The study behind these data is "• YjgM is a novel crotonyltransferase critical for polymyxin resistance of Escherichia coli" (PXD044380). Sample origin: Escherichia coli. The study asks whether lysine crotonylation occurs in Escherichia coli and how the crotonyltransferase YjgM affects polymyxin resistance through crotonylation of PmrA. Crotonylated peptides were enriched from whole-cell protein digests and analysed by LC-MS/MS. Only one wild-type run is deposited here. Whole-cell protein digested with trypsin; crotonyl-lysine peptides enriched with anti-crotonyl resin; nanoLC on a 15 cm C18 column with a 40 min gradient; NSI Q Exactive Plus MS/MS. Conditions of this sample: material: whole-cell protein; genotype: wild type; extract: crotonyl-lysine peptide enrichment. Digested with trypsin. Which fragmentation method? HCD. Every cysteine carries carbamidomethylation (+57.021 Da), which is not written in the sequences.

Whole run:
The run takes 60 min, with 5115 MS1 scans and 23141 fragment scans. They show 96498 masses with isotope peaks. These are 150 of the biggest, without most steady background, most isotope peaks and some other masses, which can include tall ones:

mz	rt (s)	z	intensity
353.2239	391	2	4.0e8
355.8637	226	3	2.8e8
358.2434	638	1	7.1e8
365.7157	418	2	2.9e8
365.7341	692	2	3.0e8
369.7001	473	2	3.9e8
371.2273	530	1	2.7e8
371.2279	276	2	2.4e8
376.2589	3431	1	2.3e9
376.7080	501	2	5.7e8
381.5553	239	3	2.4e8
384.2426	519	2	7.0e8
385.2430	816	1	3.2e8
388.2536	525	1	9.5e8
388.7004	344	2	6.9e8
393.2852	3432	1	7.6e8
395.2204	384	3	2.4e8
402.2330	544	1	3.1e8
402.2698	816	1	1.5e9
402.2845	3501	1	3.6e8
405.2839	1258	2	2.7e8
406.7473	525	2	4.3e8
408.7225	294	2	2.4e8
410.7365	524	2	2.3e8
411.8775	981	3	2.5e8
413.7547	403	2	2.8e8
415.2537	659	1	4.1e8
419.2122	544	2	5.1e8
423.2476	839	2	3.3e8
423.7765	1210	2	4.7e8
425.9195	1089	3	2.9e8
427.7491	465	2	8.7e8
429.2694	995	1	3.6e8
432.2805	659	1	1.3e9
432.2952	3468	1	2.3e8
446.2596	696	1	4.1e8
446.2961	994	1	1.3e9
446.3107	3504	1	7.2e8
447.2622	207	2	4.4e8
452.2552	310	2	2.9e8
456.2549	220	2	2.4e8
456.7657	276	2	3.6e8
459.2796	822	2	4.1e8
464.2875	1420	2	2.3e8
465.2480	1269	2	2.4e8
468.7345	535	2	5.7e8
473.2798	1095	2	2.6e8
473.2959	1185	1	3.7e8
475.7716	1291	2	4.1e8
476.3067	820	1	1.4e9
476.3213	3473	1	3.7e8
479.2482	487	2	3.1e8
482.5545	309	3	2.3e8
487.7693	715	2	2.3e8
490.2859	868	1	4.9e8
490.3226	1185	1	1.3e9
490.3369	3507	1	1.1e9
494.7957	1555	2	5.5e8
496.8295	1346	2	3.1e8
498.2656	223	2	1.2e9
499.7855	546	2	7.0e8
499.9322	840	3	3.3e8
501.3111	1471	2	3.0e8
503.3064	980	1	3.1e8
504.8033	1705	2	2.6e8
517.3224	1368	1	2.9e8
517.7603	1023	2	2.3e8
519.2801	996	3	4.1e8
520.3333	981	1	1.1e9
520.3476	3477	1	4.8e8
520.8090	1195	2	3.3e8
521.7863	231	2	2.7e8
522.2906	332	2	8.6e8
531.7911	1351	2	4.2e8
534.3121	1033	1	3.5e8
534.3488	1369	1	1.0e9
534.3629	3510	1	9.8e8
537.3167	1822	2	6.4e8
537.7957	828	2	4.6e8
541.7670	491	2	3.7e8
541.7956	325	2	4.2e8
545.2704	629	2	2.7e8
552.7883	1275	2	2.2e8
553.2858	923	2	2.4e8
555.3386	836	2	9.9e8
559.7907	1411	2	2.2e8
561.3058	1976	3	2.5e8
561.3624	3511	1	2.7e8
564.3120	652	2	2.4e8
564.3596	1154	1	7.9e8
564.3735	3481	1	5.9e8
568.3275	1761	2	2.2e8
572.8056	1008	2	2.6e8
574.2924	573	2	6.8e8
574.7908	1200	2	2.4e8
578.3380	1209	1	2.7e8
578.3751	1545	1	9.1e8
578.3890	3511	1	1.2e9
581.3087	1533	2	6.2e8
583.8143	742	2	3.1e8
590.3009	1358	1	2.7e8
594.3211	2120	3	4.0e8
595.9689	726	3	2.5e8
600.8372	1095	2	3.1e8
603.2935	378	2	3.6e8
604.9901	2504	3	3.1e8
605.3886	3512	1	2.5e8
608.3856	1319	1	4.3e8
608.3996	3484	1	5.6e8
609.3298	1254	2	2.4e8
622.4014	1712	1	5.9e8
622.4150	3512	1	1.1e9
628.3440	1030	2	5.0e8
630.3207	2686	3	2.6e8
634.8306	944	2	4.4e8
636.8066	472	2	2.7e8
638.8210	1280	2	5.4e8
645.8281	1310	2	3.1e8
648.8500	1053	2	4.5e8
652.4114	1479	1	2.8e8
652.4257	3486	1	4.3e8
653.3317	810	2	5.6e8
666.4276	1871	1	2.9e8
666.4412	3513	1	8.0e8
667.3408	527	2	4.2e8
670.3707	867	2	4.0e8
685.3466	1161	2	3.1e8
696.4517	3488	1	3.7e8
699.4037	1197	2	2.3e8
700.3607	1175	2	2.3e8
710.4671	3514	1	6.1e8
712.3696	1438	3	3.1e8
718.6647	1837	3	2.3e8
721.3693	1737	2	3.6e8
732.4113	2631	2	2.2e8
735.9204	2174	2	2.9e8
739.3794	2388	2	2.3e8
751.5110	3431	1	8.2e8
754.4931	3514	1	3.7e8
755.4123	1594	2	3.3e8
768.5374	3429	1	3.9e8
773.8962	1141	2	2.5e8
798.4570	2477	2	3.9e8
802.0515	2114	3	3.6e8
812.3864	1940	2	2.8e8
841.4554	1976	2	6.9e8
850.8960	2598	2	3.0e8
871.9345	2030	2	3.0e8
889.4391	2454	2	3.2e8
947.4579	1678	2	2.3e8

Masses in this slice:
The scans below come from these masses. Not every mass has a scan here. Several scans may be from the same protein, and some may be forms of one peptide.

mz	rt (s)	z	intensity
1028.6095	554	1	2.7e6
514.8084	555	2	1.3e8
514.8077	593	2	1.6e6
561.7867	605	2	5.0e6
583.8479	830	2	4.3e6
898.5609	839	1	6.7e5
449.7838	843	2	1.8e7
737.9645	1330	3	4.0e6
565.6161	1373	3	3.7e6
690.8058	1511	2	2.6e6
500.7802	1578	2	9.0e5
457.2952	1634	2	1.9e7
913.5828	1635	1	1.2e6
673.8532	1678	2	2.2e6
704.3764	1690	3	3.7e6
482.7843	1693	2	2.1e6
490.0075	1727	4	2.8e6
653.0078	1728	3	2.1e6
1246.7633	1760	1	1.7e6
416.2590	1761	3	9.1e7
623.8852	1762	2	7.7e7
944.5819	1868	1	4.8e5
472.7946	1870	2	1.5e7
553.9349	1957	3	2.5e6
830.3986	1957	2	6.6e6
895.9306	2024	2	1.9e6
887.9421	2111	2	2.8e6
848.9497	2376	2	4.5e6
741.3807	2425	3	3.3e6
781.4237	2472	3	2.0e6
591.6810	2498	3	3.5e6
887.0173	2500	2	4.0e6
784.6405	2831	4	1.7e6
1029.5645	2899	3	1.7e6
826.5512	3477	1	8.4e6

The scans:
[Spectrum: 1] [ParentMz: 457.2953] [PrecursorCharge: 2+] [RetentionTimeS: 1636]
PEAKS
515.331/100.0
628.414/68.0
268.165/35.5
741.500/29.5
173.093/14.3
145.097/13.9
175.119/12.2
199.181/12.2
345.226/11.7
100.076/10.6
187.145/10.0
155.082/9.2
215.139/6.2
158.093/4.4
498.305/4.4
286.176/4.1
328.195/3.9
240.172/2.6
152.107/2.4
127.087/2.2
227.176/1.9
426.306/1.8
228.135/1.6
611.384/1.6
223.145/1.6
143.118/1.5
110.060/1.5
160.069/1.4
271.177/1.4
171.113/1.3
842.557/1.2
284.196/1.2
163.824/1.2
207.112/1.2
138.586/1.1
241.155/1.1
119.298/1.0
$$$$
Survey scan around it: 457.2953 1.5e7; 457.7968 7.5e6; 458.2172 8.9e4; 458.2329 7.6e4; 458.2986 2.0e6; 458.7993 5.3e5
Possible identities:
1) ATLLGLGLR | confident, 99%
Source protein: Large ribosomal subunit protein uL30 (rpmD, P0AG53)
Peaks accounted for:
ion	m/z
int LG-CO	143.118
a2	145.097
b2-H2O	155.082
y1-NH3	158.093
int LG	171.113
b2	173.093
y1	175.119
int TL-CO	187.145
int LL-CO	199.181
int TL	215.139
int LL	227.176
int GLG	228.135
b3-H2O	268.165
y2-NH3	271.177
int LLG	284.196
b3	286.176
y3-NH3	328.195
y3	345.226
y5-NH3	498.305
y5	515.331
y6-NH3	611.384
y6	628.414
y7	741.500

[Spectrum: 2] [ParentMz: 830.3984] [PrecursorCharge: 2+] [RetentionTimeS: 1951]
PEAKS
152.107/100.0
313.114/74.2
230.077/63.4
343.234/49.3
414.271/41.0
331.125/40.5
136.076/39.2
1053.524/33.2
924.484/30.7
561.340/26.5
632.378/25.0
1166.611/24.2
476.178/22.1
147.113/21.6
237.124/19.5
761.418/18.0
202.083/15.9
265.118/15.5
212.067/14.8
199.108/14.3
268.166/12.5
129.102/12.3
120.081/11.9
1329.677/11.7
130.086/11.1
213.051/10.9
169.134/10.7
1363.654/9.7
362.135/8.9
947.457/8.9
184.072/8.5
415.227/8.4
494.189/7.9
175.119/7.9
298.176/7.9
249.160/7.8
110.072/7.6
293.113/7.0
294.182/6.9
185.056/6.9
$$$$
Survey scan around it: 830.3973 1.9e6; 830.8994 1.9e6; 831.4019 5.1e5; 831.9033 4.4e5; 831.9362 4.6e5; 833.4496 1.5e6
Possible identities:
1) NDTYLEYEAFAK(+68.03)K | confident, 99%
Source protein: Nucleoside-specific channel-forming protein Tsx (tsx, P0A928)
Peaks accounted for:
ion	m/z
F immonium	120.081
y1-H2O	129.102
y1-NH3	130.086
Y immonium	136.076
y1	147.113
a2	202.083
b2-H2O	212.067
b2-NH3	213.051
b2	230.077
int TY-CO	237.124
int TY	265.118
int AK(+68.03)	268.166
int EY	293.113
b3-H2O	313.114
b3	331.125
y2	343.234
y3	414.271
b4-H2O	476.178
b4	494.189
y4	561.340
y5	632.378
y6	761.418
y7	924.484
y8	1053.524
y9	1166.611
y10	1329.677

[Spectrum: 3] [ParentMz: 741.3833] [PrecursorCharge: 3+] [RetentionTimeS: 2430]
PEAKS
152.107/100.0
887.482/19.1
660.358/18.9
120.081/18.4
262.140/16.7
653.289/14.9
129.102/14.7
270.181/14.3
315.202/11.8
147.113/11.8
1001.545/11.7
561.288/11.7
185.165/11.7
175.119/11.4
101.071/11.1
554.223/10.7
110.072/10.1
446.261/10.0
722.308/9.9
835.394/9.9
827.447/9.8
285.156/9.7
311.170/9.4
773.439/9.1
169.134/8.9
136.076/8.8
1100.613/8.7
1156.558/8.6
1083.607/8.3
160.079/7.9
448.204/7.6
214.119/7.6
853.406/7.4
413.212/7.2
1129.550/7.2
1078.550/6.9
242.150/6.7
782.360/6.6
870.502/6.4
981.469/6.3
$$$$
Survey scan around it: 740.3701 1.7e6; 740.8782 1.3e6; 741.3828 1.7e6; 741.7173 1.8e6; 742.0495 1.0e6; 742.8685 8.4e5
Possible identities:
1) SAEHEVSLQSAK(+68.03)NIVDAIDK | confident, 99%
Source protein: D-alanine--D-alanine ligase A (ddlA, P0A6J9)
Peaks accounted for:
ion	m/z
Q immonium	101.071
H immonium	110.072
y1-H2O	129.102
y1	147.113
y2	262.140
y4	446.261
b5	554.223
y5	561.288
b6	653.289
y6	660.358
b7-H2O	722.308
y7	773.439
b8-H2O	835.394
b8	853.406
y8	887.482
b9	981.469
y9	1083.607

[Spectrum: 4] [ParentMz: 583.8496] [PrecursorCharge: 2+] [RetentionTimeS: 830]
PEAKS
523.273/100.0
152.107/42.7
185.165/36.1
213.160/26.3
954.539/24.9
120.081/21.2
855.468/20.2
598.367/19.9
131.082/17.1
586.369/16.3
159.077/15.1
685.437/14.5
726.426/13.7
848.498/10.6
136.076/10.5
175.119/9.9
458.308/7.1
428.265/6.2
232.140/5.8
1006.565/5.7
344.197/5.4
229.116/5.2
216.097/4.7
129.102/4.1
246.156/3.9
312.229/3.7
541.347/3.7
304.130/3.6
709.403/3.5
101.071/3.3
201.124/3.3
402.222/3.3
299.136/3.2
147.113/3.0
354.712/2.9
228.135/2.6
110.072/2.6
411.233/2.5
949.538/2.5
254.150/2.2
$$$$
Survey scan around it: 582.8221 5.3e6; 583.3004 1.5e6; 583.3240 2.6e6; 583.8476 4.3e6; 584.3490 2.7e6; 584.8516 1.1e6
Possible identities:
1) VIVEQGIK(+68.03)GR | confident, 99%
Source protein: D-alanine--D-alanine ligase A (ddlA, P0A6J9)
Peaks accounted for:
ion	m/z
Q immonium	101.071
y1	175.119
a2	185.165
b2	213.160
y2	232.140
b3	312.229
y3-NH3	411.233
y3	428.265
y4	541.347
y5	598.367
y6-NH3	709.403
y6	726.426
y7	855.468
y8	954.539
Looks chimeric with: SAGTYVQIVAR, 2+, precursor 582.82. Ions: b2 159.077, b3 216.097, y2 246.156, y4 458.308, y5 586.369, y6 685.437, y7 848.498, y9 1006.565

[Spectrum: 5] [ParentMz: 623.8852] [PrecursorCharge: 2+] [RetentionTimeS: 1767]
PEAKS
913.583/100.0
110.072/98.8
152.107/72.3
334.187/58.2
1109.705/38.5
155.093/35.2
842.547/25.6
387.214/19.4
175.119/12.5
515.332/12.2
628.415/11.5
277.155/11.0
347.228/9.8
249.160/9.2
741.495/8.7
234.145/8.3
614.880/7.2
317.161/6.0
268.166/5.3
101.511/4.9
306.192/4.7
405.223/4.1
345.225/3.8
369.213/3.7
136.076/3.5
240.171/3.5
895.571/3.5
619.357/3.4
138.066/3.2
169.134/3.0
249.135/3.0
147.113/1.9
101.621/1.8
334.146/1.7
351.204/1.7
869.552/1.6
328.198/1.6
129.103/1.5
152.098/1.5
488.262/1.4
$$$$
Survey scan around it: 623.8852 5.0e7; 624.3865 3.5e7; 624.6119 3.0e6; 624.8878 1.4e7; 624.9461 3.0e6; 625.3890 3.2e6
Against scan 1, the neutral mass is about 333.18 Da heavier. Recurring here: that scan's y1, y3, y5, y6 and y7. Shifted by that mass: scan 1's b3 to 619.357 (b5 here).
Possible identities:
1) HK(+68.03)ATLLGLGLR | confident, 99%
Source protein: Large ribosomal subunit protein uL30 (rpmD, P0AG53)
Peaks accounted for:
ion	m/z
H immonium	110.072
y1	175.119
int K(+68.03)A-CO	240.171
int K(+68.03)A	268.166
a2	306.192
b2-NH3	317.161
y3-NH3	328.198
b2	334.187
y3	345.225
int K(+68.03)AT-H2O	351.204
int K(+68.03)AT	369.213
b3-H2O	387.214
b3	405.223
b4-H2O	488.262
y5	515.332
parent-H2O(2+)	614.880
b5	619.357
y6	628.415
y7	741.495
y8	842.547
y9-H2O	895.571
y9	913.583
y10	1109.705

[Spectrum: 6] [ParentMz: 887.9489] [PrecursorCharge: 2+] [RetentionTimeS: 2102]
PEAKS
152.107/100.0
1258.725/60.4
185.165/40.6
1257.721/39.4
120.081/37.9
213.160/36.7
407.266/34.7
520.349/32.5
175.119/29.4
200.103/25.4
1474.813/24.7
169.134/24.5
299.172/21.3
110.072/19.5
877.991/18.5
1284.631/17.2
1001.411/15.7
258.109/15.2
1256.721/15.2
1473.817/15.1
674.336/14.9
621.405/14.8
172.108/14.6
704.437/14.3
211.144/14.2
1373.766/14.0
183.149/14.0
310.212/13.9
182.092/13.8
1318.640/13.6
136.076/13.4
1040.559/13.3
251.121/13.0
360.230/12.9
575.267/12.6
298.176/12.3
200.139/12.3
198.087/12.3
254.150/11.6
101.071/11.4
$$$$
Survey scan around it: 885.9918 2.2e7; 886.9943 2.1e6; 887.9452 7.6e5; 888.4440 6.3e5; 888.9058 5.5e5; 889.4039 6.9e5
Possible identities:
1) VIFMDEGK(+68.03)IVEDSPK | fairly confident, 90%
Source protein: Glutamate/aspartate import ATP-binding protein GltL (gltL, P0AAG4)
Peaks accounted for:
ion	m/z
F immonium	120.081
a2	185.165
b2	213.160
b3	360.230
y5	575.267
y6	674.336
y9	1040.559
y11	1284.631

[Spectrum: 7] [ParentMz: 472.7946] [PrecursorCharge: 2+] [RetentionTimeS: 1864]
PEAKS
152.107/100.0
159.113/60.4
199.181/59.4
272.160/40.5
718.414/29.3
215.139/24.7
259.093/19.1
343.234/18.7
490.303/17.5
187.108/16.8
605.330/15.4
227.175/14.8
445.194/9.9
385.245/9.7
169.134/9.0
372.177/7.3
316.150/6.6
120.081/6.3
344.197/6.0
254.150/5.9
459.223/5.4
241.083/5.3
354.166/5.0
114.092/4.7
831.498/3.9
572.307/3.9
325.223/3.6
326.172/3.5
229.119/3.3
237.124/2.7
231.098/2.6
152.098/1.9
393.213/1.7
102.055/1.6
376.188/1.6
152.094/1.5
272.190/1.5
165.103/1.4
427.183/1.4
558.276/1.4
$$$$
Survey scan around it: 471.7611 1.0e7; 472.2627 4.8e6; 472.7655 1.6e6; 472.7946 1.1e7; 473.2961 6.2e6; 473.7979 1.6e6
Possible identities:
1) LIIDFKK(+68.03) | fairly confident, 90%
2) LIIDFK(+68.03)K | doubtful, 10%
Same sequence; the site is what is uncertain.
Source protein: Putative glycosyltransferase WbbK (wbbK, P37751)
Peaks accounted for, taking the likeliest candidate:
ion	m/z
F immonium	120.081
a2	199.181
y1	215.139
b2	227.175
y2-H2O	325.223
y2	343.234
int IDF	376.188
y3	490.303
y4	605.330
y5	718.414
y6	831.498

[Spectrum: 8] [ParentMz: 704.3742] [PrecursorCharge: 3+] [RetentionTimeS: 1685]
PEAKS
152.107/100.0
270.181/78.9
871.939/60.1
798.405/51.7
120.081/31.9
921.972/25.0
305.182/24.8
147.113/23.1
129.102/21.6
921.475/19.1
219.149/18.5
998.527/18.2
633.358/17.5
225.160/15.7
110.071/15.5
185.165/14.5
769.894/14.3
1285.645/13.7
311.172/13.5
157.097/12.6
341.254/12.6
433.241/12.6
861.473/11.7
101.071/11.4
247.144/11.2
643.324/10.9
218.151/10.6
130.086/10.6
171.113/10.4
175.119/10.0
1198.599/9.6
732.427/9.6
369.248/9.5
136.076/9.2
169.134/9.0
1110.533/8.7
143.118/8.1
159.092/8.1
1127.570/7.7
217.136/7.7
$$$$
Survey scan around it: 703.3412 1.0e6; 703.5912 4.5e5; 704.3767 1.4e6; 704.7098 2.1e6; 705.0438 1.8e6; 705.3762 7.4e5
Possible identities:
1) VGIVFGGK(+68.03)SAEHEVSLQSAK | confident, 99%
Source protein: D-alanine--D-alanine ligase A (ddlA, P0A6J9)
Peaks accounted for:
ion	m/z
Q immonium	101.071
H immonium	110.071
F immonium	120.081
a2	129.102
y1-NH3	130.086
int GI-CO	143.118
y1	147.113
b2	157.097
int GI	171.113
y2	218.151
int VF-CO	219.149
int VF	247.144
b3	270.181
y3	305.182
int GGK(+68.03)	311.172
a4	341.254
b4	369.248
y4	433.241
y6	633.358
y12(2+)	643.324
y7	732.427
y14(2+)	769.894
y15(2+)	798.405
y8	861.473
y16(2+)	871.939
y17(2+)	921.475
y17(2+) M+1	921.972
y9	998.527
y10	1127.570
y11	1198.599
y12	1285.645

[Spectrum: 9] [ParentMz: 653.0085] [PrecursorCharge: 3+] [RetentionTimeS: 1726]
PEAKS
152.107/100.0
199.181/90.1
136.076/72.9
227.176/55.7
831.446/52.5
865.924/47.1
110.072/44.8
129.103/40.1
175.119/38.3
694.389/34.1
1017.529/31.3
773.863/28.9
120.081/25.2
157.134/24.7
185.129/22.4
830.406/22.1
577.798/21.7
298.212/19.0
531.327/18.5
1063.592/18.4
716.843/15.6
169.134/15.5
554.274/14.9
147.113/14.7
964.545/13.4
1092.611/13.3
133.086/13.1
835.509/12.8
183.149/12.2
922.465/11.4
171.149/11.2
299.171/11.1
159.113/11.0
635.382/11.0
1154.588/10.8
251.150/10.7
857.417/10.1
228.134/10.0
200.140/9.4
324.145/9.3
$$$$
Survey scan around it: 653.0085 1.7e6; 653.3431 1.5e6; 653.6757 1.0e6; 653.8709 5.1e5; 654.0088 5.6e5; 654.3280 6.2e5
Possible identities:
1) ILALNYDHWHYSVVAR | confident, 99%
Source protein: Nucleoside-specific channel-forming protein Tsx (tsx, P0A928)
Peaks accounted for:
ion	m/z
H immonium	110.072
Y immonium	136.076
int LA-CO	157.134
y1	175.119
int LA	185.129
a2	199.181
int LN-CO	200.140
b2	227.176
int LN	228.134
b3	298.212
int ALN	299.171
int HW	324.145
y5	531.327
y9(2+)	577.798
y6	694.389
y11(2+)	716.843
y12(2+)	773.863
y13(2+)	830.406
y7	831.446
y14-NH3(2+)	857.417
y14(2+)	865.924
y15(2+)	922.465
y8	1017.529
y9	1154.588

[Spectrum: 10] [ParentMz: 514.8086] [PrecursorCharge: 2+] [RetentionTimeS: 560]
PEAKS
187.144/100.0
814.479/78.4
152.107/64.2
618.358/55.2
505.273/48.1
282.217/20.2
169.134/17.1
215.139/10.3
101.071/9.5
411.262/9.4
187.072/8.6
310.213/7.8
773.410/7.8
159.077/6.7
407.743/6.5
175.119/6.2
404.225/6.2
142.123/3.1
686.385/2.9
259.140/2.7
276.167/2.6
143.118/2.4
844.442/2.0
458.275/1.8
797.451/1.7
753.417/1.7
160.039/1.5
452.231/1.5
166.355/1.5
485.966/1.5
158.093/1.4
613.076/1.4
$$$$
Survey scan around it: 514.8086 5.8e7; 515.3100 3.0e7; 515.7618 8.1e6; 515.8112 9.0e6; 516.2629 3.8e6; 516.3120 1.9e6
Possible identities:
1) TIK(+68.03)ITQTR | confident, 99%
Source protein: Large ribosomal subunit protein uL30 (rpmD, P0AG53)
Peaks accounted for:
ion	m/z
Q immonium	101.071
y1-NH3	158.093
y1	175.119
a2	187.144
b2	215.139
y2-NH3	259.140
y2	276.167
int IK(+68.03)-CO	282.217
int IK(+68.03)	310.213
y3	404.225
y6(2+)	407.743
b3	411.262
y4	505.273
y5	618.358
y6-NH3	797.451
y6	814.479

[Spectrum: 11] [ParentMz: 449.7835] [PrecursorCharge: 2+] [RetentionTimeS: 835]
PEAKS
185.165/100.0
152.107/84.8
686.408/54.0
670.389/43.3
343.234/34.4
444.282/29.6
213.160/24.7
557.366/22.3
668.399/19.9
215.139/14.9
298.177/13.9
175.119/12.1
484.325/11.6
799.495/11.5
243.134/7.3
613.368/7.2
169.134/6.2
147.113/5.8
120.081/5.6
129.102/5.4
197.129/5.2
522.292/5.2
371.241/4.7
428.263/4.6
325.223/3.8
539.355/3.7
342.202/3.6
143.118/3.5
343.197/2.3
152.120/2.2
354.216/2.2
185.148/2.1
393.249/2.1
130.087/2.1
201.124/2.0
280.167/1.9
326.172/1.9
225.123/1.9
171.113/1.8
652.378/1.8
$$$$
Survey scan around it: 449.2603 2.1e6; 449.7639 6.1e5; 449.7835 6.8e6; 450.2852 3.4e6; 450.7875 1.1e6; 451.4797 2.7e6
Possible identities:
1) VIELTK(+68.03)K | confident, 99%
Source protein: ATP synthase epsilon chain (atpC, P58646)
Peaks accounted for:
ion	m/z
y1-H2O	129.102
y1-NH3	130.087
y1	147.113
a2	185.165
int LT-H2O	197.129
b2	213.160
int LT	215.139
int IE-H2O	225.123
int IE	243.134
int TK(+68.03)-H2O	280.167
int TK(+68.03)	298.177
y2-H2O	325.223
b3	342.202
y2	343.234
y3	444.282
y4-H2O	539.355
y4	557.366
y5-H2O	668.399
y5	686.408
y6	799.495

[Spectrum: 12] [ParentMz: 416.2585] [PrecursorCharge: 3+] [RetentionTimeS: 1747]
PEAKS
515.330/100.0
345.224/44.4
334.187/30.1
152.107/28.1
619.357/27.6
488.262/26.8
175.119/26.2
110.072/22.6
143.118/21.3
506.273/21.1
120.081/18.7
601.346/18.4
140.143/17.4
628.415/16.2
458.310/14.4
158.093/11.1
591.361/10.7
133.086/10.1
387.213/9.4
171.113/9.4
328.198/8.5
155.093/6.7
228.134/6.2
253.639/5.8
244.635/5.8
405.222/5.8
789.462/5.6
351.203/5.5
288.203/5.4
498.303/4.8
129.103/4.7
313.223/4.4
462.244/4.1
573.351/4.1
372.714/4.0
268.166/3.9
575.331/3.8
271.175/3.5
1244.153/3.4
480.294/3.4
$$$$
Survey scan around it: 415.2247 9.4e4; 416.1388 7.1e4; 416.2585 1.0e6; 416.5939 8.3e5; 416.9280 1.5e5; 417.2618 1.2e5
Same neutral mass as scan 5, in a different charge state and at about the same time. Recurring here: that scan's b2, b3, b5, y1, y3, y5 and y6.
Possible identities:
1) HK(+68.03)ATLLGLGLR | confident, 99%
Source protein: Large ribosomal subunit protein uL30 (rpmD, P0AG53)
Peaks accounted for:
ion	m/z
H immonium	110.072
int LG-CO	143.118
y1-NH3	158.093
int LG	171.113
y1	175.119
int GLG	228.134
b4-H2O(2+)	244.635
b4(2+)	253.639
int K(+68.03)A	268.166
y2-NH3	271.175
y2	288.203
y3-NH3	328.198
b2	334.187
y3	345.224
b3-H2O	387.213
b3	405.222
y4	458.310
b4-H2O	488.262
y5-NH3	498.303
b4	506.273
y5	515.330
a5	591.361
b5-H2O	601.346
b5	619.357
y6	628.415
b7	789.462

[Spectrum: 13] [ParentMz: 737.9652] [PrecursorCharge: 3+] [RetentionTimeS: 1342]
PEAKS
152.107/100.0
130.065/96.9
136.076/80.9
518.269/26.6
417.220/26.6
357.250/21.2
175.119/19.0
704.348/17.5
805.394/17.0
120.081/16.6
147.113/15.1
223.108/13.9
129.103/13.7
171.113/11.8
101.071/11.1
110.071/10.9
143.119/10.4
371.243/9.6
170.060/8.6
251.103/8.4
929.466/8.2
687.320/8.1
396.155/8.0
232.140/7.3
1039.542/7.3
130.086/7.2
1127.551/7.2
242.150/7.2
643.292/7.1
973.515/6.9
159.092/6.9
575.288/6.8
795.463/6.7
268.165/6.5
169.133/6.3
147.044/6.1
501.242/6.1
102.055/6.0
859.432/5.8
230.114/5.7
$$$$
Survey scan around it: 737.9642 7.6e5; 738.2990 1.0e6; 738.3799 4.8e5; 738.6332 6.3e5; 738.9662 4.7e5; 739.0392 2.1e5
Possible identities: unknown

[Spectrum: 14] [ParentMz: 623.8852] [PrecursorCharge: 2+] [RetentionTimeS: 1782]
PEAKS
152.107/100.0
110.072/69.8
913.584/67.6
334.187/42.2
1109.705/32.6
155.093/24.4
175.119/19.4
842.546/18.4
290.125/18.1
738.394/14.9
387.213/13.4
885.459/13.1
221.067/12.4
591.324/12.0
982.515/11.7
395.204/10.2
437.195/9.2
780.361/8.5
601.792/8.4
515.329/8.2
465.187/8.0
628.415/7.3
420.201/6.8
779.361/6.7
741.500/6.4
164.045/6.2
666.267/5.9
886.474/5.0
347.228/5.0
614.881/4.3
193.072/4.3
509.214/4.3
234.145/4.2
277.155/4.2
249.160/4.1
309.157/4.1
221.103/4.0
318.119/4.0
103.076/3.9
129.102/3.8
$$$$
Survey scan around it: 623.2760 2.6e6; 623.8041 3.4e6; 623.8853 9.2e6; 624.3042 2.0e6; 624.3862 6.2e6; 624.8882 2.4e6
The same precursor as scan 5 and at about the same time. The peaks in common include that scan's b2, y1, y5, y6, y7, y8, y9 and y10.
Possible identities:
1) HK(+68.03)ATLLGLGLR | confident, 99%
Source protein: Large ribosomal subunit protein uL30 (rpmD, P0AG53)
Peaks accounted for:
ion	m/z
H immonium	110.072
y1	175.119
b2	334.187
b3-H2O	387.213
y5	515.329
parent-H2O(2+)	614.881
y6	628.415
y7	741.500
y8	842.546
y9	913.584
y10	1109.705

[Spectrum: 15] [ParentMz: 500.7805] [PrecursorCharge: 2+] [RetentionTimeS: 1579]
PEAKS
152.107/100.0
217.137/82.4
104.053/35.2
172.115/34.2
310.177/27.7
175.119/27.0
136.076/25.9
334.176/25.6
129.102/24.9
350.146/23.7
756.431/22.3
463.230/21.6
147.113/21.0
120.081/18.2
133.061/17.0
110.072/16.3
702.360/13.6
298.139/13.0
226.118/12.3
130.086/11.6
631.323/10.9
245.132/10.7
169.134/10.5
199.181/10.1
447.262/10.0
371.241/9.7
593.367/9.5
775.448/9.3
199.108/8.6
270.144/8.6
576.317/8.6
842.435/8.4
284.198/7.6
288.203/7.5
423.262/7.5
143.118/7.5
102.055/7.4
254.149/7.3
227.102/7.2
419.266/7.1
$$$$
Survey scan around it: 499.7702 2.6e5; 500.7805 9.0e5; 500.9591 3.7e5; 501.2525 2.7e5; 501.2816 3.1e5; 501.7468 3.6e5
Possible identities:
1) MLYGLIYK | confident, 99%
Source protein: Putative glycosyltransferase WbbK (wbbK, P37751)
Peaks accounted for:
ion	m/z
M immonium	104.053
y1-H2O	129.102
y1-NH3	130.086
Y immonium	136.076
y1	147.113
a2	217.137
b2	245.132
int GLI	284.198
y2	310.177
int LYG	334.176
y3	423.262
int LYGL	447.262
y5	593.367
y6	756.431

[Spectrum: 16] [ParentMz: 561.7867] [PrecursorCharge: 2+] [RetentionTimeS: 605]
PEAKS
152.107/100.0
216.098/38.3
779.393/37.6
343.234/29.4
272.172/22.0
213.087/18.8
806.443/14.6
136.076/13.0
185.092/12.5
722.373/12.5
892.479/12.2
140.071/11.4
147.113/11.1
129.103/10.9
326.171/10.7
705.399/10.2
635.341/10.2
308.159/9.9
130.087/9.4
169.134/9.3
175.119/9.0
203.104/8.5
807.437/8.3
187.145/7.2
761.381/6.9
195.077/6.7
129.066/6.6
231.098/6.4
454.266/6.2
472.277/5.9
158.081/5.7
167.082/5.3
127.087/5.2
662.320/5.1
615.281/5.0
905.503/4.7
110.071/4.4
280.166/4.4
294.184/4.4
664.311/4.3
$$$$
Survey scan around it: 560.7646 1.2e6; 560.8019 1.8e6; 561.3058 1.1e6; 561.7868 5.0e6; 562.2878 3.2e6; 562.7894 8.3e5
Possible identities:
1) ETLGSYEK(+68.03)K | confident, 99%
Source protein: Putative glycosyltransferase WbbK (wbbK, P37751)
Peaks accounted for:
ion	m/z
y1-H2O	129.103
y1-NH3	130.087
Y immonium	136.076
y1	147.113
a2	203.104
b2-H2O	213.087
b2	231.098
b3-H2O	326.171
y2	343.234
y3-H2O	454.266
y3	472.277
y4	635.341
y5	722.373
y6-H2O	761.381
y6	779.393
y7	892.479

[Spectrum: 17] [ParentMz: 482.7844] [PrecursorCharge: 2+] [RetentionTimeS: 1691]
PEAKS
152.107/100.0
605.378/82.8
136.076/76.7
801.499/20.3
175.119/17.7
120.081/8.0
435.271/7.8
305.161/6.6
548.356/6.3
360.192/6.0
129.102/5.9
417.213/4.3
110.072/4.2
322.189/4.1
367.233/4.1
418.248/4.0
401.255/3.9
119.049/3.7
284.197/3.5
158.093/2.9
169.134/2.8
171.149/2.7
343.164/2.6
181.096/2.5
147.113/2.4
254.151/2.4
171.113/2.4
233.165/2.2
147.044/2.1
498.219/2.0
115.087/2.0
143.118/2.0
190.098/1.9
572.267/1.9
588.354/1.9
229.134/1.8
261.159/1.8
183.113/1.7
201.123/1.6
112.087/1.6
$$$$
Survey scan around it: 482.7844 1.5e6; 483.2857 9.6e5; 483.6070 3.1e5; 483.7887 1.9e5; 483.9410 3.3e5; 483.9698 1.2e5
Possible identities:
1) YK(+68.03)GILFR | fairly confident, 90%
Source protein: Putative glycosyltransferase WbbK (wbbK, P37751)
Peaks accounted for:
ion	m/z
R-NH3 immonium	112.087
F immonium	120.081
Y immonium	136.076
int GI-CO	143.118
y1-NH3	158.093
int GI	171.113
y1	175.119
int LF-CO	233.165
int K(+68.03)G	254.151
int LF	261.159
int GIL	284.197
y2-NH3	305.161
y2	322.189
b2-NH3	343.164
b2	360.192
int K(+68.03)GI	367.233
y6(2+)	401.255
b3	417.213
y3-NH3	418.248
y3	435.271
y4	548.356
y5-NH3	588.354
y5	605.378
y6	801.499

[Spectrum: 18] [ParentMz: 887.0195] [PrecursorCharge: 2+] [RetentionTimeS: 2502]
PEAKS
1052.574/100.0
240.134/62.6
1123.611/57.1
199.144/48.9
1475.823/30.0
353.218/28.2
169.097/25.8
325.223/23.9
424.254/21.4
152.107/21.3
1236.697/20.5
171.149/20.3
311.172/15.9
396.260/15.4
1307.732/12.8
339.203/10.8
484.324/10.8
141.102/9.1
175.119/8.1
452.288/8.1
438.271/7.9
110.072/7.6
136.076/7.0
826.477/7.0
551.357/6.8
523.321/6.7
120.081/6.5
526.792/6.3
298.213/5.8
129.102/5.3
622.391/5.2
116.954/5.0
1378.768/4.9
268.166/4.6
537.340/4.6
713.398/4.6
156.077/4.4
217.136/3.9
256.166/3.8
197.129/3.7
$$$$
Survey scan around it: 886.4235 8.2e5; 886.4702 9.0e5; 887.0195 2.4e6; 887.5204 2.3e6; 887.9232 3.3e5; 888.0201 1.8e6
Possible identities:
1) VVVPAAIAPEINDK(+68.03)IR | confident, 99%
Source protein: D-alanine--D-alanine ligase A (ddlA, P0A6J9)
Peaks accounted for:
ion	m/z
int PA-CO	141.102
int PA	169.097
a2	171.149
y1	175.119
int VP	197.129
b2	199.144
int PAA	240.134
int AAI	256.166
int VPA	268.166
b3	298.213
int VPAA	339.203
int PAAI	353.218
int PAAIA	424.254
y3	484.324
y8(2+)	526.792
b6	537.340
y5	713.398
y6	826.477
y8	1052.574
y9	1123.611
y10	1236.697
y11	1307.732
y12	1378.768
y13	1475.823

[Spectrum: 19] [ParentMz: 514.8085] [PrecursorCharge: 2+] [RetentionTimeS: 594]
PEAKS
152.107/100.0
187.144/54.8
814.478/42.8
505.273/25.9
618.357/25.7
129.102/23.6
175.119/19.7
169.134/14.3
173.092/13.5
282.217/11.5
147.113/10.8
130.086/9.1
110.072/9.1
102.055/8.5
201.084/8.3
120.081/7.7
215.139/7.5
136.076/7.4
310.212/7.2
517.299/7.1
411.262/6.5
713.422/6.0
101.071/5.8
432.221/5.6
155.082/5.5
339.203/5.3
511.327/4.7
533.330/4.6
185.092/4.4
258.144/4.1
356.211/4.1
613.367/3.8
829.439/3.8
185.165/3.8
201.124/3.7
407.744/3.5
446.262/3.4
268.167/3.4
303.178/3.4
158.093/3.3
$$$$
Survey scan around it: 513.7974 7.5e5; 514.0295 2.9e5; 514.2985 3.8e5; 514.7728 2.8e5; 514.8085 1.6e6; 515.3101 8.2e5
Same precursor as scan 10. Recurring here: that scan's b2, b3, y1, y4, y5, y6 and y6(2+).
Possible identities:
1) TIK(+68.03)ITQTR | confident, 99%
Source protein: Large ribosomal subunit protein uL30 (rpmD, P0AG53)
Peaks accounted for:
ion	m/z
Q immonium	101.071
y1-NH3	158.093
y1	175.119
a2	187.144
b2	215.139
y6(2+)	407.744
b3	411.262
y4	505.273
y5	618.357
y6	814.478

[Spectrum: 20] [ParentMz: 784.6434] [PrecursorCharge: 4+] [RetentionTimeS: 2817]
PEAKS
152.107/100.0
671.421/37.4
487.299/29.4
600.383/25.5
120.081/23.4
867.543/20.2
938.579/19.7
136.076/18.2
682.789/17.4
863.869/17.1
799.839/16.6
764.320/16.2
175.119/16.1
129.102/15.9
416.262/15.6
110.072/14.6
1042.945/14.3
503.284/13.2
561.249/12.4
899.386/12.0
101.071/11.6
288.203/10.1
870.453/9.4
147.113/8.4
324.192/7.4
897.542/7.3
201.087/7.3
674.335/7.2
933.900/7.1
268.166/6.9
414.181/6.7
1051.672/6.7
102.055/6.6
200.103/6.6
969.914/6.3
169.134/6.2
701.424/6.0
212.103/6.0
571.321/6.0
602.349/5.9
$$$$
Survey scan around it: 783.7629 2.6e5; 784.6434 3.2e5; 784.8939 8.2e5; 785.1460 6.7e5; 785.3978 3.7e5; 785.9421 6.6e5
Possible identities:
1) AEEHISSSHGDVDYAQASAELAK(+68.03)AIAQLR | fairly confident, 90%
Source protein: ATP synthase epsilon chain (atpC, P58646)
Peaks accounted for:
ion	m/z
Q immonium	101.071
E immonium	102.055
H immonium	110.072
Y immonium	136.076
y1	175.119
int AQ	200.103
b2	201.087
int AK(+68.03)	268.166
y2	288.203
y3	416.262
y4	487.299
y5	600.383
y6	671.421
b13(2+)	682.789
b14(2+)	764.320
b15(2+)	799.839
b16(2+)	863.869
y7	867.543
b17(2+)	899.386
b18-H2O(2+)	933.900
y8	938.579
b19-NH3(2+)	969.914
b20(2+)	1042.945
y9	1051.672

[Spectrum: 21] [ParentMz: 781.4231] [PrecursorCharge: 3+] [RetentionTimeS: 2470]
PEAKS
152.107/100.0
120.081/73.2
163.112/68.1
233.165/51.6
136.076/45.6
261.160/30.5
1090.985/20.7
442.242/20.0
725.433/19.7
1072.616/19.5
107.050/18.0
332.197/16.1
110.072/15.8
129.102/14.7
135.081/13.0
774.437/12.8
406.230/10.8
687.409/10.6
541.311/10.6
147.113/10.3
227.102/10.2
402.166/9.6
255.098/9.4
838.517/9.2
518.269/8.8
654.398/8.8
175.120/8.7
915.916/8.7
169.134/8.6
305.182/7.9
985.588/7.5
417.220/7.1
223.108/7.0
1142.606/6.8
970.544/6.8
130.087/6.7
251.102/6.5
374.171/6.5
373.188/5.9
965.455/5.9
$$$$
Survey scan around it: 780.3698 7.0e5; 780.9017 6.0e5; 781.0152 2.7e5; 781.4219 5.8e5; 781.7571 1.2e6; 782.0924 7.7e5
Possible identities:
1) FLAATNNK(+68.03)ENVSFIALVHSAK | confident, 99%
Source protein: Putative glycosyltransferase WbbK (wbbK, P37751)
Peaks accounted for:
ion	m/z
H immonium	110.072
F immonium	120.081
y1-H2O	129.102
y1-NH3	130.087
y1	147.113
a2	233.165
b2	261.160
y3	305.182
b3	332.197
y4	442.242
y5	541.311
y6	654.398
y7	725.433
y8	838.517
y9	985.588
y10	1072.616

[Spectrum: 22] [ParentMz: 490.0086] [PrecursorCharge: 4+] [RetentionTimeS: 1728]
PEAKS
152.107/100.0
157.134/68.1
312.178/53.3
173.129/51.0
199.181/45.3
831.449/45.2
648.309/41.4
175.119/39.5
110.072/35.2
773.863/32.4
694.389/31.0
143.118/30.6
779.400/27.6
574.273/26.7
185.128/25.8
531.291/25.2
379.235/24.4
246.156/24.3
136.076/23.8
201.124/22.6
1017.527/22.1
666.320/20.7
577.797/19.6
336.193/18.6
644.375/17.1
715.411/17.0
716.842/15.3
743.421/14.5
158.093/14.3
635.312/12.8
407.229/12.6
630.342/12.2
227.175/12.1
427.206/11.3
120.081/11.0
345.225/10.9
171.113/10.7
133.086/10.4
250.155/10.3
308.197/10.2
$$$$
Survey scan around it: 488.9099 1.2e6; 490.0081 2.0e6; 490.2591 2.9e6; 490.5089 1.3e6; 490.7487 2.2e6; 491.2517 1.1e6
Same neutral mass as scan 9, in a different charge state and at about the same time. Recurring here: that scan's b2, y1, y6, y7, y8, y9(2+), y11(2+) and y12(2+).
Possible identities:
1) ILALNYDHWHYSVVAR | confident, 99%
Source protein: Nucleoside-specific channel-forming protein Tsx (tsx, P0A928)
Peaks accounted for:
ion	m/z
H immonium	110.072
Y immonium	136.076
y1-NH3	158.093
y1	175.119
a2	199.181
b2	227.175
y2	246.156
y3	345.225
y9(2+)	577.797
y10(2+)	635.312
y6	694.389
y11(2+)	716.842
y12(2+)	773.863
y7	831.449
y8	1017.527

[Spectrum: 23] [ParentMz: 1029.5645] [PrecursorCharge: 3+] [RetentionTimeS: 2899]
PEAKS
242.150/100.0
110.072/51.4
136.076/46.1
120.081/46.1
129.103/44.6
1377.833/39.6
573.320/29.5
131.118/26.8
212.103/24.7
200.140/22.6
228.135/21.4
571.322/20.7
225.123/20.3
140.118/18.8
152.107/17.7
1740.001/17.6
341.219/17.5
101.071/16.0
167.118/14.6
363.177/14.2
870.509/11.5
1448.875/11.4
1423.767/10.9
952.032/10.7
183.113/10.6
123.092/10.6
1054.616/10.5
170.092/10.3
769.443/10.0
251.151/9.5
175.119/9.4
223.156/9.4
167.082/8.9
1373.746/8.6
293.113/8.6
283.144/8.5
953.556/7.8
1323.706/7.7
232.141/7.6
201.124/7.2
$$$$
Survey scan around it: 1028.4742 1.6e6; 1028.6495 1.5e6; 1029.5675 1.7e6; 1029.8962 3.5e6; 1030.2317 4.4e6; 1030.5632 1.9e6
Possible identities:
1) IQVTGSEGELGIYPGHAPLLTAIK(+68.03)PGMIR | fairly confident, 90%
Source protein: ATP synthase epsilon chain (atpC, P58646)
Peaks accounted for:
ion	m/z
Q immonium	101.071
H immonium	110.072
Y immonium	136.076
y1	175.119
int VT-H2O	183.113
int QV-CO	200.140
int VT	201.124
b2-NH3	225.123
int QV	228.135
b2	242.150
b3	341.219
int PGHA	363.177
y5	573.320
y6	769.443
y16(2+)	870.509
y17(2+)	952.032
y8	953.556
y9	1054.616
y26(2+)	1373.746
y12	1377.833
y13	1448.875
y16	1740.001

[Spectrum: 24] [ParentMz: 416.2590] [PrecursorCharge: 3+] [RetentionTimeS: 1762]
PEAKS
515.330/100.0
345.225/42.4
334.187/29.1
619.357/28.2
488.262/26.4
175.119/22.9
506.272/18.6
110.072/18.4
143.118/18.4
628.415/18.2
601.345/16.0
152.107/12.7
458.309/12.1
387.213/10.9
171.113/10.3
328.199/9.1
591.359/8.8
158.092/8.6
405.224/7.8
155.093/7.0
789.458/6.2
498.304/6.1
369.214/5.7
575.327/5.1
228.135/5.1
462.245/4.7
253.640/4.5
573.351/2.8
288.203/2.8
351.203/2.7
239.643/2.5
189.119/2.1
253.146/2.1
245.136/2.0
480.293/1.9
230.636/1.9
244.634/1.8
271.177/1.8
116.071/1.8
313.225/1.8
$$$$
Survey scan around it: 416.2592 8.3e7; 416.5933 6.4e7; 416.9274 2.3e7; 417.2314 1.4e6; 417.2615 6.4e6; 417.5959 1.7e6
The same neutral mass as scan 5, at another charge and at about the same time. Shared peaks include scan 5's b2, b3, b5, y1, y3, y5 and y6.
Possible identities:
1) HK(+68.03)ATLLGLGLR | confident, 99%
Source protein: Large ribosomal subunit protein uL30 (rpmD, P0AG53)
Peaks accounted for:
ion	m/z
H immonium	110.072
int LG-CO	143.118
y1-NH3	158.092
int LG	171.113
y1	175.119
int GLG	228.135
b4-H2O(2+)	244.634
b4(2+)	253.640
y2-NH3	271.177
y2	288.203
y3-NH3	328.199
b2	334.187
y3	345.225
int K(+68.03)AT-H2O	351.203
int K(+68.03)AT	369.214
b3-H2O	387.213
b3	405.224
y4	458.309
b9(2+)	480.293
b4-H2O	488.262
y5-NH3	498.304
b4	506.272
y5	515.330
a5	591.359
b5-H2O	601.345
b5	619.357
y6	628.415
b7	789.458

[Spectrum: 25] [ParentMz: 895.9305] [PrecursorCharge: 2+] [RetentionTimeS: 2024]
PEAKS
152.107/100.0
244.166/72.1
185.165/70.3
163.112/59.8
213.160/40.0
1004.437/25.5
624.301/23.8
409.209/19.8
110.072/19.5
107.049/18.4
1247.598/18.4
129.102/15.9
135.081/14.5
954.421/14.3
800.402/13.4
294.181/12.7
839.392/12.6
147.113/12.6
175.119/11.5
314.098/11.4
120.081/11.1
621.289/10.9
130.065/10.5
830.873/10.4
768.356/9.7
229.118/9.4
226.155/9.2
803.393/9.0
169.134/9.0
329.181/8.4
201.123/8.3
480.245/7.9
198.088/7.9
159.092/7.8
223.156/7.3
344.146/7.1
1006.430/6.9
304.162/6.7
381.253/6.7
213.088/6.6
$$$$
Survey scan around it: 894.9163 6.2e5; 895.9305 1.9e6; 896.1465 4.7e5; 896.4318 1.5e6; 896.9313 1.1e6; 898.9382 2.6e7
Possible identities:
1) IVEDSPK(+68.03)DAFFDDPK | confident, 99%
Source protein: Glutamate/aspartate import ATP-binding protein GltL (gltL, P0AAG4)
Peaks accounted for:
ion	m/z
F immonium	120.081
y1-H2O	129.102
y1	147.113
a2	185.165
int VE-CO	201.123
int DP	213.088
b2	213.160
y2-H2O	226.155
int VE	229.118
y2	244.166
int PK(+68.03)	294.181
int VED	344.146
int PK(+68.03)D	409.209
int PK(+68.03)DA	480.245
y5	621.289
y10(2+)	624.301
y6	768.356
y14-NH3(2+)	830.873
y7	839.392
y8	954.421
y10	1247.598

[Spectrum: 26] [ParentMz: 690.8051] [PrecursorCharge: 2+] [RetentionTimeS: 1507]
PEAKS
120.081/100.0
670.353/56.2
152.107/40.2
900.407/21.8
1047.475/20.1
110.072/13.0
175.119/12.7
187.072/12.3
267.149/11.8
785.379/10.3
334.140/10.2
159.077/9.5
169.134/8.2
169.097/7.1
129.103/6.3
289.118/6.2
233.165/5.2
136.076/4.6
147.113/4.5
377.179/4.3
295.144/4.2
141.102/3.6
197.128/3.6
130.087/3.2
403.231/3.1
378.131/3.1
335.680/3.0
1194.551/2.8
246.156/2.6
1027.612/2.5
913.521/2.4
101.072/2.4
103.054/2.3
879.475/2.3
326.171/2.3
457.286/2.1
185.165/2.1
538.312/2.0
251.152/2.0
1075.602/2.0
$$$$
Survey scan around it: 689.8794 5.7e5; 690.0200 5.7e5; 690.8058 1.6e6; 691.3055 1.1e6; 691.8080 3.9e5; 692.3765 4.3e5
Possible identities:
1) DAFFDDPK(+68.03)SDR | confident, 99%
Source protein: Glutamate/aspartate import ATP-binding protein GltL (gltL, P0AAG4)
Peaks accounted for:
ion	m/z
F immonium	120.081
a2	159.077
y1	175.119
b2	187.072
int FF-CO	267.149
int FF	295.144
b3	334.140
y5(2+)	335.680
y3	377.179
int FDD	378.131
y5	670.353
y6	785.379
y7	900.407
y8	1047.475
y9	1194.551

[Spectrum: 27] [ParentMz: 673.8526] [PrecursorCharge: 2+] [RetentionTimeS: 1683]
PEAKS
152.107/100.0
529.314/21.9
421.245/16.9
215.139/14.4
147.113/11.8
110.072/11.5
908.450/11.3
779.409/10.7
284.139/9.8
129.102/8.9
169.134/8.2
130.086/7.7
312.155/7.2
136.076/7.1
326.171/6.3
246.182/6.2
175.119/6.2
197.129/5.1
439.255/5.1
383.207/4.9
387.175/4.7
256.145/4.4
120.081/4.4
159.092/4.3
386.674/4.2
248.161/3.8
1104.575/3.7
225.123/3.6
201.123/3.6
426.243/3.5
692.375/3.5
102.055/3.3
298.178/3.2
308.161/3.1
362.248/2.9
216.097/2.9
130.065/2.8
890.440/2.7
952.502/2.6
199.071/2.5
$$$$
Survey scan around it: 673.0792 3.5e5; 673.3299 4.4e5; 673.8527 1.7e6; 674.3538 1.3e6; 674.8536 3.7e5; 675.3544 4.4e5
Possible identities:
1) ELK(+68.03)ESYPWVK | confident, 99%
Source protein: Putative glycosyltransferase WbbK (wbbK, P37751)
Peaks accounted for:
ion	m/z
a1	102.055
y1-H2O	129.102
y1-NH3	130.086
Y immonium	136.076
y1	147.113
W immonium	159.092
a2	215.139
b2-H2O	225.123
y2	246.182
int PWV	383.207
b3-H2O	421.245
b3	439.255
y4	529.314
y5	692.375
y6	779.409
y7-H2O	890.440
y7	908.450
y8	1104.575

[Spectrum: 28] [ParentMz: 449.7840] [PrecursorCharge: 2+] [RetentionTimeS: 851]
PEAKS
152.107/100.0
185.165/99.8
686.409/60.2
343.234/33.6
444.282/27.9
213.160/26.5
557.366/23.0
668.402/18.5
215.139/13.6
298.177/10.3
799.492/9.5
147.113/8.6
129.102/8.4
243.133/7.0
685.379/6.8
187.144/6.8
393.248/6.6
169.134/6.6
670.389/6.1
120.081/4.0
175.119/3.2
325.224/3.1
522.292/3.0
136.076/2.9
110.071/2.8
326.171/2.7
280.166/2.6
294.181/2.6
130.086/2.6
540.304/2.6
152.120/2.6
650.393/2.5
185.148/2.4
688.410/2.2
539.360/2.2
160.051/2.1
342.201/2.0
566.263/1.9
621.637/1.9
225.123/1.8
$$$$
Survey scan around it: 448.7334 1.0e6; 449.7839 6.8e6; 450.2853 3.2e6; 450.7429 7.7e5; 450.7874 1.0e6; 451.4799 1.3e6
Same precursor as scan 11 and at about the same time. Recurring here: that scan's b2, b3, y1, y2, y3, y4, y5 and y6.
Possible identities:
1) VIELTK(+68.03)K | confident, 99%
Source protein: ATP synthase epsilon chain (atpC, P58646)
Peaks accounted for:
ion	m/z
y1-H2O	129.102
y1-NH3	130.086
y1	147.113
a2	185.165
int LT-CO	187.144
b2	213.160
int LT	215.139
int IE-H2O	225.123
int IE	243.133
int TK(+68.03)-H2O	280.166
int TK(+68.03)	298.177
y2-H2O	325.224
b3	342.201
y2	343.234
y3	444.282
y4-H2O	539.360
int ELTK(+68.03)	540.304
y4	557.366
y5-H2O	668.402
y5	686.409
y6	799.492

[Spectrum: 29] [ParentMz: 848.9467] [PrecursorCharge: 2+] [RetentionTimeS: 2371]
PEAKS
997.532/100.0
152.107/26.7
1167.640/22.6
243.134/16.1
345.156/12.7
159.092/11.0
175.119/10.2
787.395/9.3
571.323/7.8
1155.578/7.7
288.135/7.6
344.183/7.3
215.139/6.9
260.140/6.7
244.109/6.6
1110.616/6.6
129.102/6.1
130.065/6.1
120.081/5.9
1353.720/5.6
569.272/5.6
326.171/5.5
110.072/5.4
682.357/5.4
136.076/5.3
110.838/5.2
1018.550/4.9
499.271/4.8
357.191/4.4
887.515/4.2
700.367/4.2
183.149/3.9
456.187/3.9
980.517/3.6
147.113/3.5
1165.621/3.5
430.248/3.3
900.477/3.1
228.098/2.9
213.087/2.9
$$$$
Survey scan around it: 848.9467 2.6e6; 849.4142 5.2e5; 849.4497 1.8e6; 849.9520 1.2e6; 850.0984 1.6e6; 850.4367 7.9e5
Possible identities:
1) LETWGLPLSEAK(+68.03)ER | confident, 99%
Source protein: Putative glycosyltransferase WbbK (wbbK, P37751)
Peaks accounted for:
ion	m/z
W immonium	159.092
y1	175.119
a2	215.139
b2	243.134
int WG	244.109
int TW-CO	260.140
int TW	288.135
b3-H2O	326.171
b3	344.183
int TWG	345.156
int WGL	357.191
y8(2+)	499.271
b5-H2O	569.272
y4	571.323
b6-H2O	682.357
b6	700.367
y6	787.395
y7	900.477
b9	997.532
y9	1110.616
y10	1167.640
y11	1353.720

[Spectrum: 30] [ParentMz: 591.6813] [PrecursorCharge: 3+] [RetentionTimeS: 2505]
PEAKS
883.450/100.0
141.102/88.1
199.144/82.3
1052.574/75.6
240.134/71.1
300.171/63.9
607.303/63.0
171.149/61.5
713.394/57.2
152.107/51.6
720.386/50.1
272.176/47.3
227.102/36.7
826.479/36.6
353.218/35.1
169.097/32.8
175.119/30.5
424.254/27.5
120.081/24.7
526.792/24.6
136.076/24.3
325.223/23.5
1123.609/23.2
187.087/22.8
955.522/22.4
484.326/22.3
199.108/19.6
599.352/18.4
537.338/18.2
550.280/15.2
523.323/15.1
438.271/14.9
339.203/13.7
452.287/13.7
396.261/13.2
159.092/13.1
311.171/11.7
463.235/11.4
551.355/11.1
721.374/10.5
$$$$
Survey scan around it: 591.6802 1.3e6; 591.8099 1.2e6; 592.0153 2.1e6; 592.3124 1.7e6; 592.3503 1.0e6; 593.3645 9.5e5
Same neutral mass as scan 18, at another charge and at about the same time. The peaks in common include scan 18's b6, y1, y3, y5, y6, y8, y8(2+) and y9.
Possible identities:
1) VVVPAAIAPEINDK(+68.03)IR | confident, 99%
Source protein: D-alanine--D-alanine ligase A (ddlA, P0A6J9)
Peaks accounted for:
ion	m/z
a2	171.149
y1	175.119
b2	199.144
int PAA	240.134
int VPAA	339.203
int PAAI	353.218
int PAAIA	424.254
y3	484.326
y8(2+)	526.792
b6	537.338
y4	599.352
y5	713.394
y6	826.479
y7	955.522
y8	1052.574
y9	1123.609
Looks chimeric with: LWYIGPMFR, 2+, precursor 591.81. Ions: b2 300.171, b3 463.235, y4 550.280, y5 607.303, y6 720.386, y7 883.450

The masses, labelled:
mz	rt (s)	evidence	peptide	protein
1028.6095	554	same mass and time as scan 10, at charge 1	TIK(+68.03)ITQTR	rpmD
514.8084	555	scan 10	TIK(+68.03)ITQTR	rpmD
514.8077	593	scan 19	TIK(+68.03)ITQTR	rpmD
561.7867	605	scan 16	ETLGSYEK(+68.03)K	wbbK
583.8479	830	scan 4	VIVEQGIK(+68.03)GR	ddlA
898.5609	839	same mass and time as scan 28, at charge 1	VIELTK(+68.03)K	atpC
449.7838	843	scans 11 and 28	VIELTK(+68.03)K	atpC
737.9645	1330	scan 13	unknown	-
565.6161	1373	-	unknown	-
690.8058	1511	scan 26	DAFFDDPK(+68.03)SDR	gltL
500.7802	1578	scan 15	MLYGLIYK	wbbK
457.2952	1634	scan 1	ATLLGLGLR	rpmD
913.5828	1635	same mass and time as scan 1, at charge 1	ATLLGLGLR	rpmD
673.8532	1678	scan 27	ELK(+68.03)ESYPWVK	wbbK
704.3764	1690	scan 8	VGIVFGGK(+68.03)SAEHEVSLQSAK	ddlA
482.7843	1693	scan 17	YK(+68.03)GILFR	wbbK
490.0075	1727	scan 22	ILALNYDHWHYSVVAR	tsx
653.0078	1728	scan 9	ILALNYDHWHYSVVAR	tsx
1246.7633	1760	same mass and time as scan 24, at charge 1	HK(+68.03)ATLLGLGLR	rpmD
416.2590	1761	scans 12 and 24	HK(+68.03)ATLLGLGLR	rpmD
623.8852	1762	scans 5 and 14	HK(+68.03)ATLLGLGLR	rpmD
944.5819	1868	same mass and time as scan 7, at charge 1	LIIDFKK(+68.03) (site uncertain)	wbbK
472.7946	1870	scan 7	LIIDFKK(+68.03) (site uncertain)	wbbK
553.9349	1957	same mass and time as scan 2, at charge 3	NDTYLEYEAFAK(+68.03)K	tsx
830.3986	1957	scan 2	NDTYLEYEAFAK(+68.03)K	tsx
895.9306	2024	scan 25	IVEDSPK(+68.03)DAFFDDPK	gltL
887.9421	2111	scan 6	VIFMDEGK(+68.03)IVEDSPK	gltL
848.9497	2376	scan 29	LETWGLPLSEAK(+68.03)ER	wbbK
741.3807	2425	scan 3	SAEHEVSLQSAK(+68.03)NIVDAIDK	ddlA
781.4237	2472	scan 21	FLAATNNK(+68.03)ENVSFIALVHSAK	wbbK
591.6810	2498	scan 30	VVVPAAIAPEINDK(+68.03)IR	ddlA
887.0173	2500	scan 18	VVVPAAIAPEINDK(+68.03)IR	ddlA
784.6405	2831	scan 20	AEEHISSSHGDVDYAQASAELAK(+68.03)AIAQLR	atpC
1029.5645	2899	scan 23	IQVTGSEGELGIYPGHAPLLTAIK(+68.03)PGMIR	atpC
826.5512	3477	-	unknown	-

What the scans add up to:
- Scans 1, 5, 10, 12, 14, 19 and 24: 3 peptides of Large ribosomal subunit protein uL30 (rpmD, P0AG53). These scans cover residues 4-11 and 20-30 of its 59 residues.
- Scans 2, 9 and 22: 2 peptides of Nucleoside-specific channel-forming protein Tsx (tsx, P0A928). These scans cover residues 55-67 and 241-256 of its 294 residues.
- Scans 3, 4, 8, 18 and 30: 4 peptides of D-alanine--D-alanine ligase A (ddlA, P0A6J9). These scans cover residues 6-33, 218-227 and 268-283 of its 364 residues.
- Scans 6, 25 and 26: 3 peptides of Glutamate/aspartate import ATP-binding protein GltL (gltL, P0AAG4). These scans cover residues 206-231 of its 241 residues.
- Scans 7, 15, 16, 17, 21, 27 and 29: 7 peptides of Putative glycosyltransferase WbbK (wbbK, P37751). These scans cover residues 25-55, 115-121, 134-141, 283-296, 310-318 and 332-338 of its 372 residues.
- Scans 11, 20, 23 and 28: 3 peptides of ATP synthase epsilon chain (atpC, P58646). These scans cover residues 24-52 and 102-137 of its 139 residues.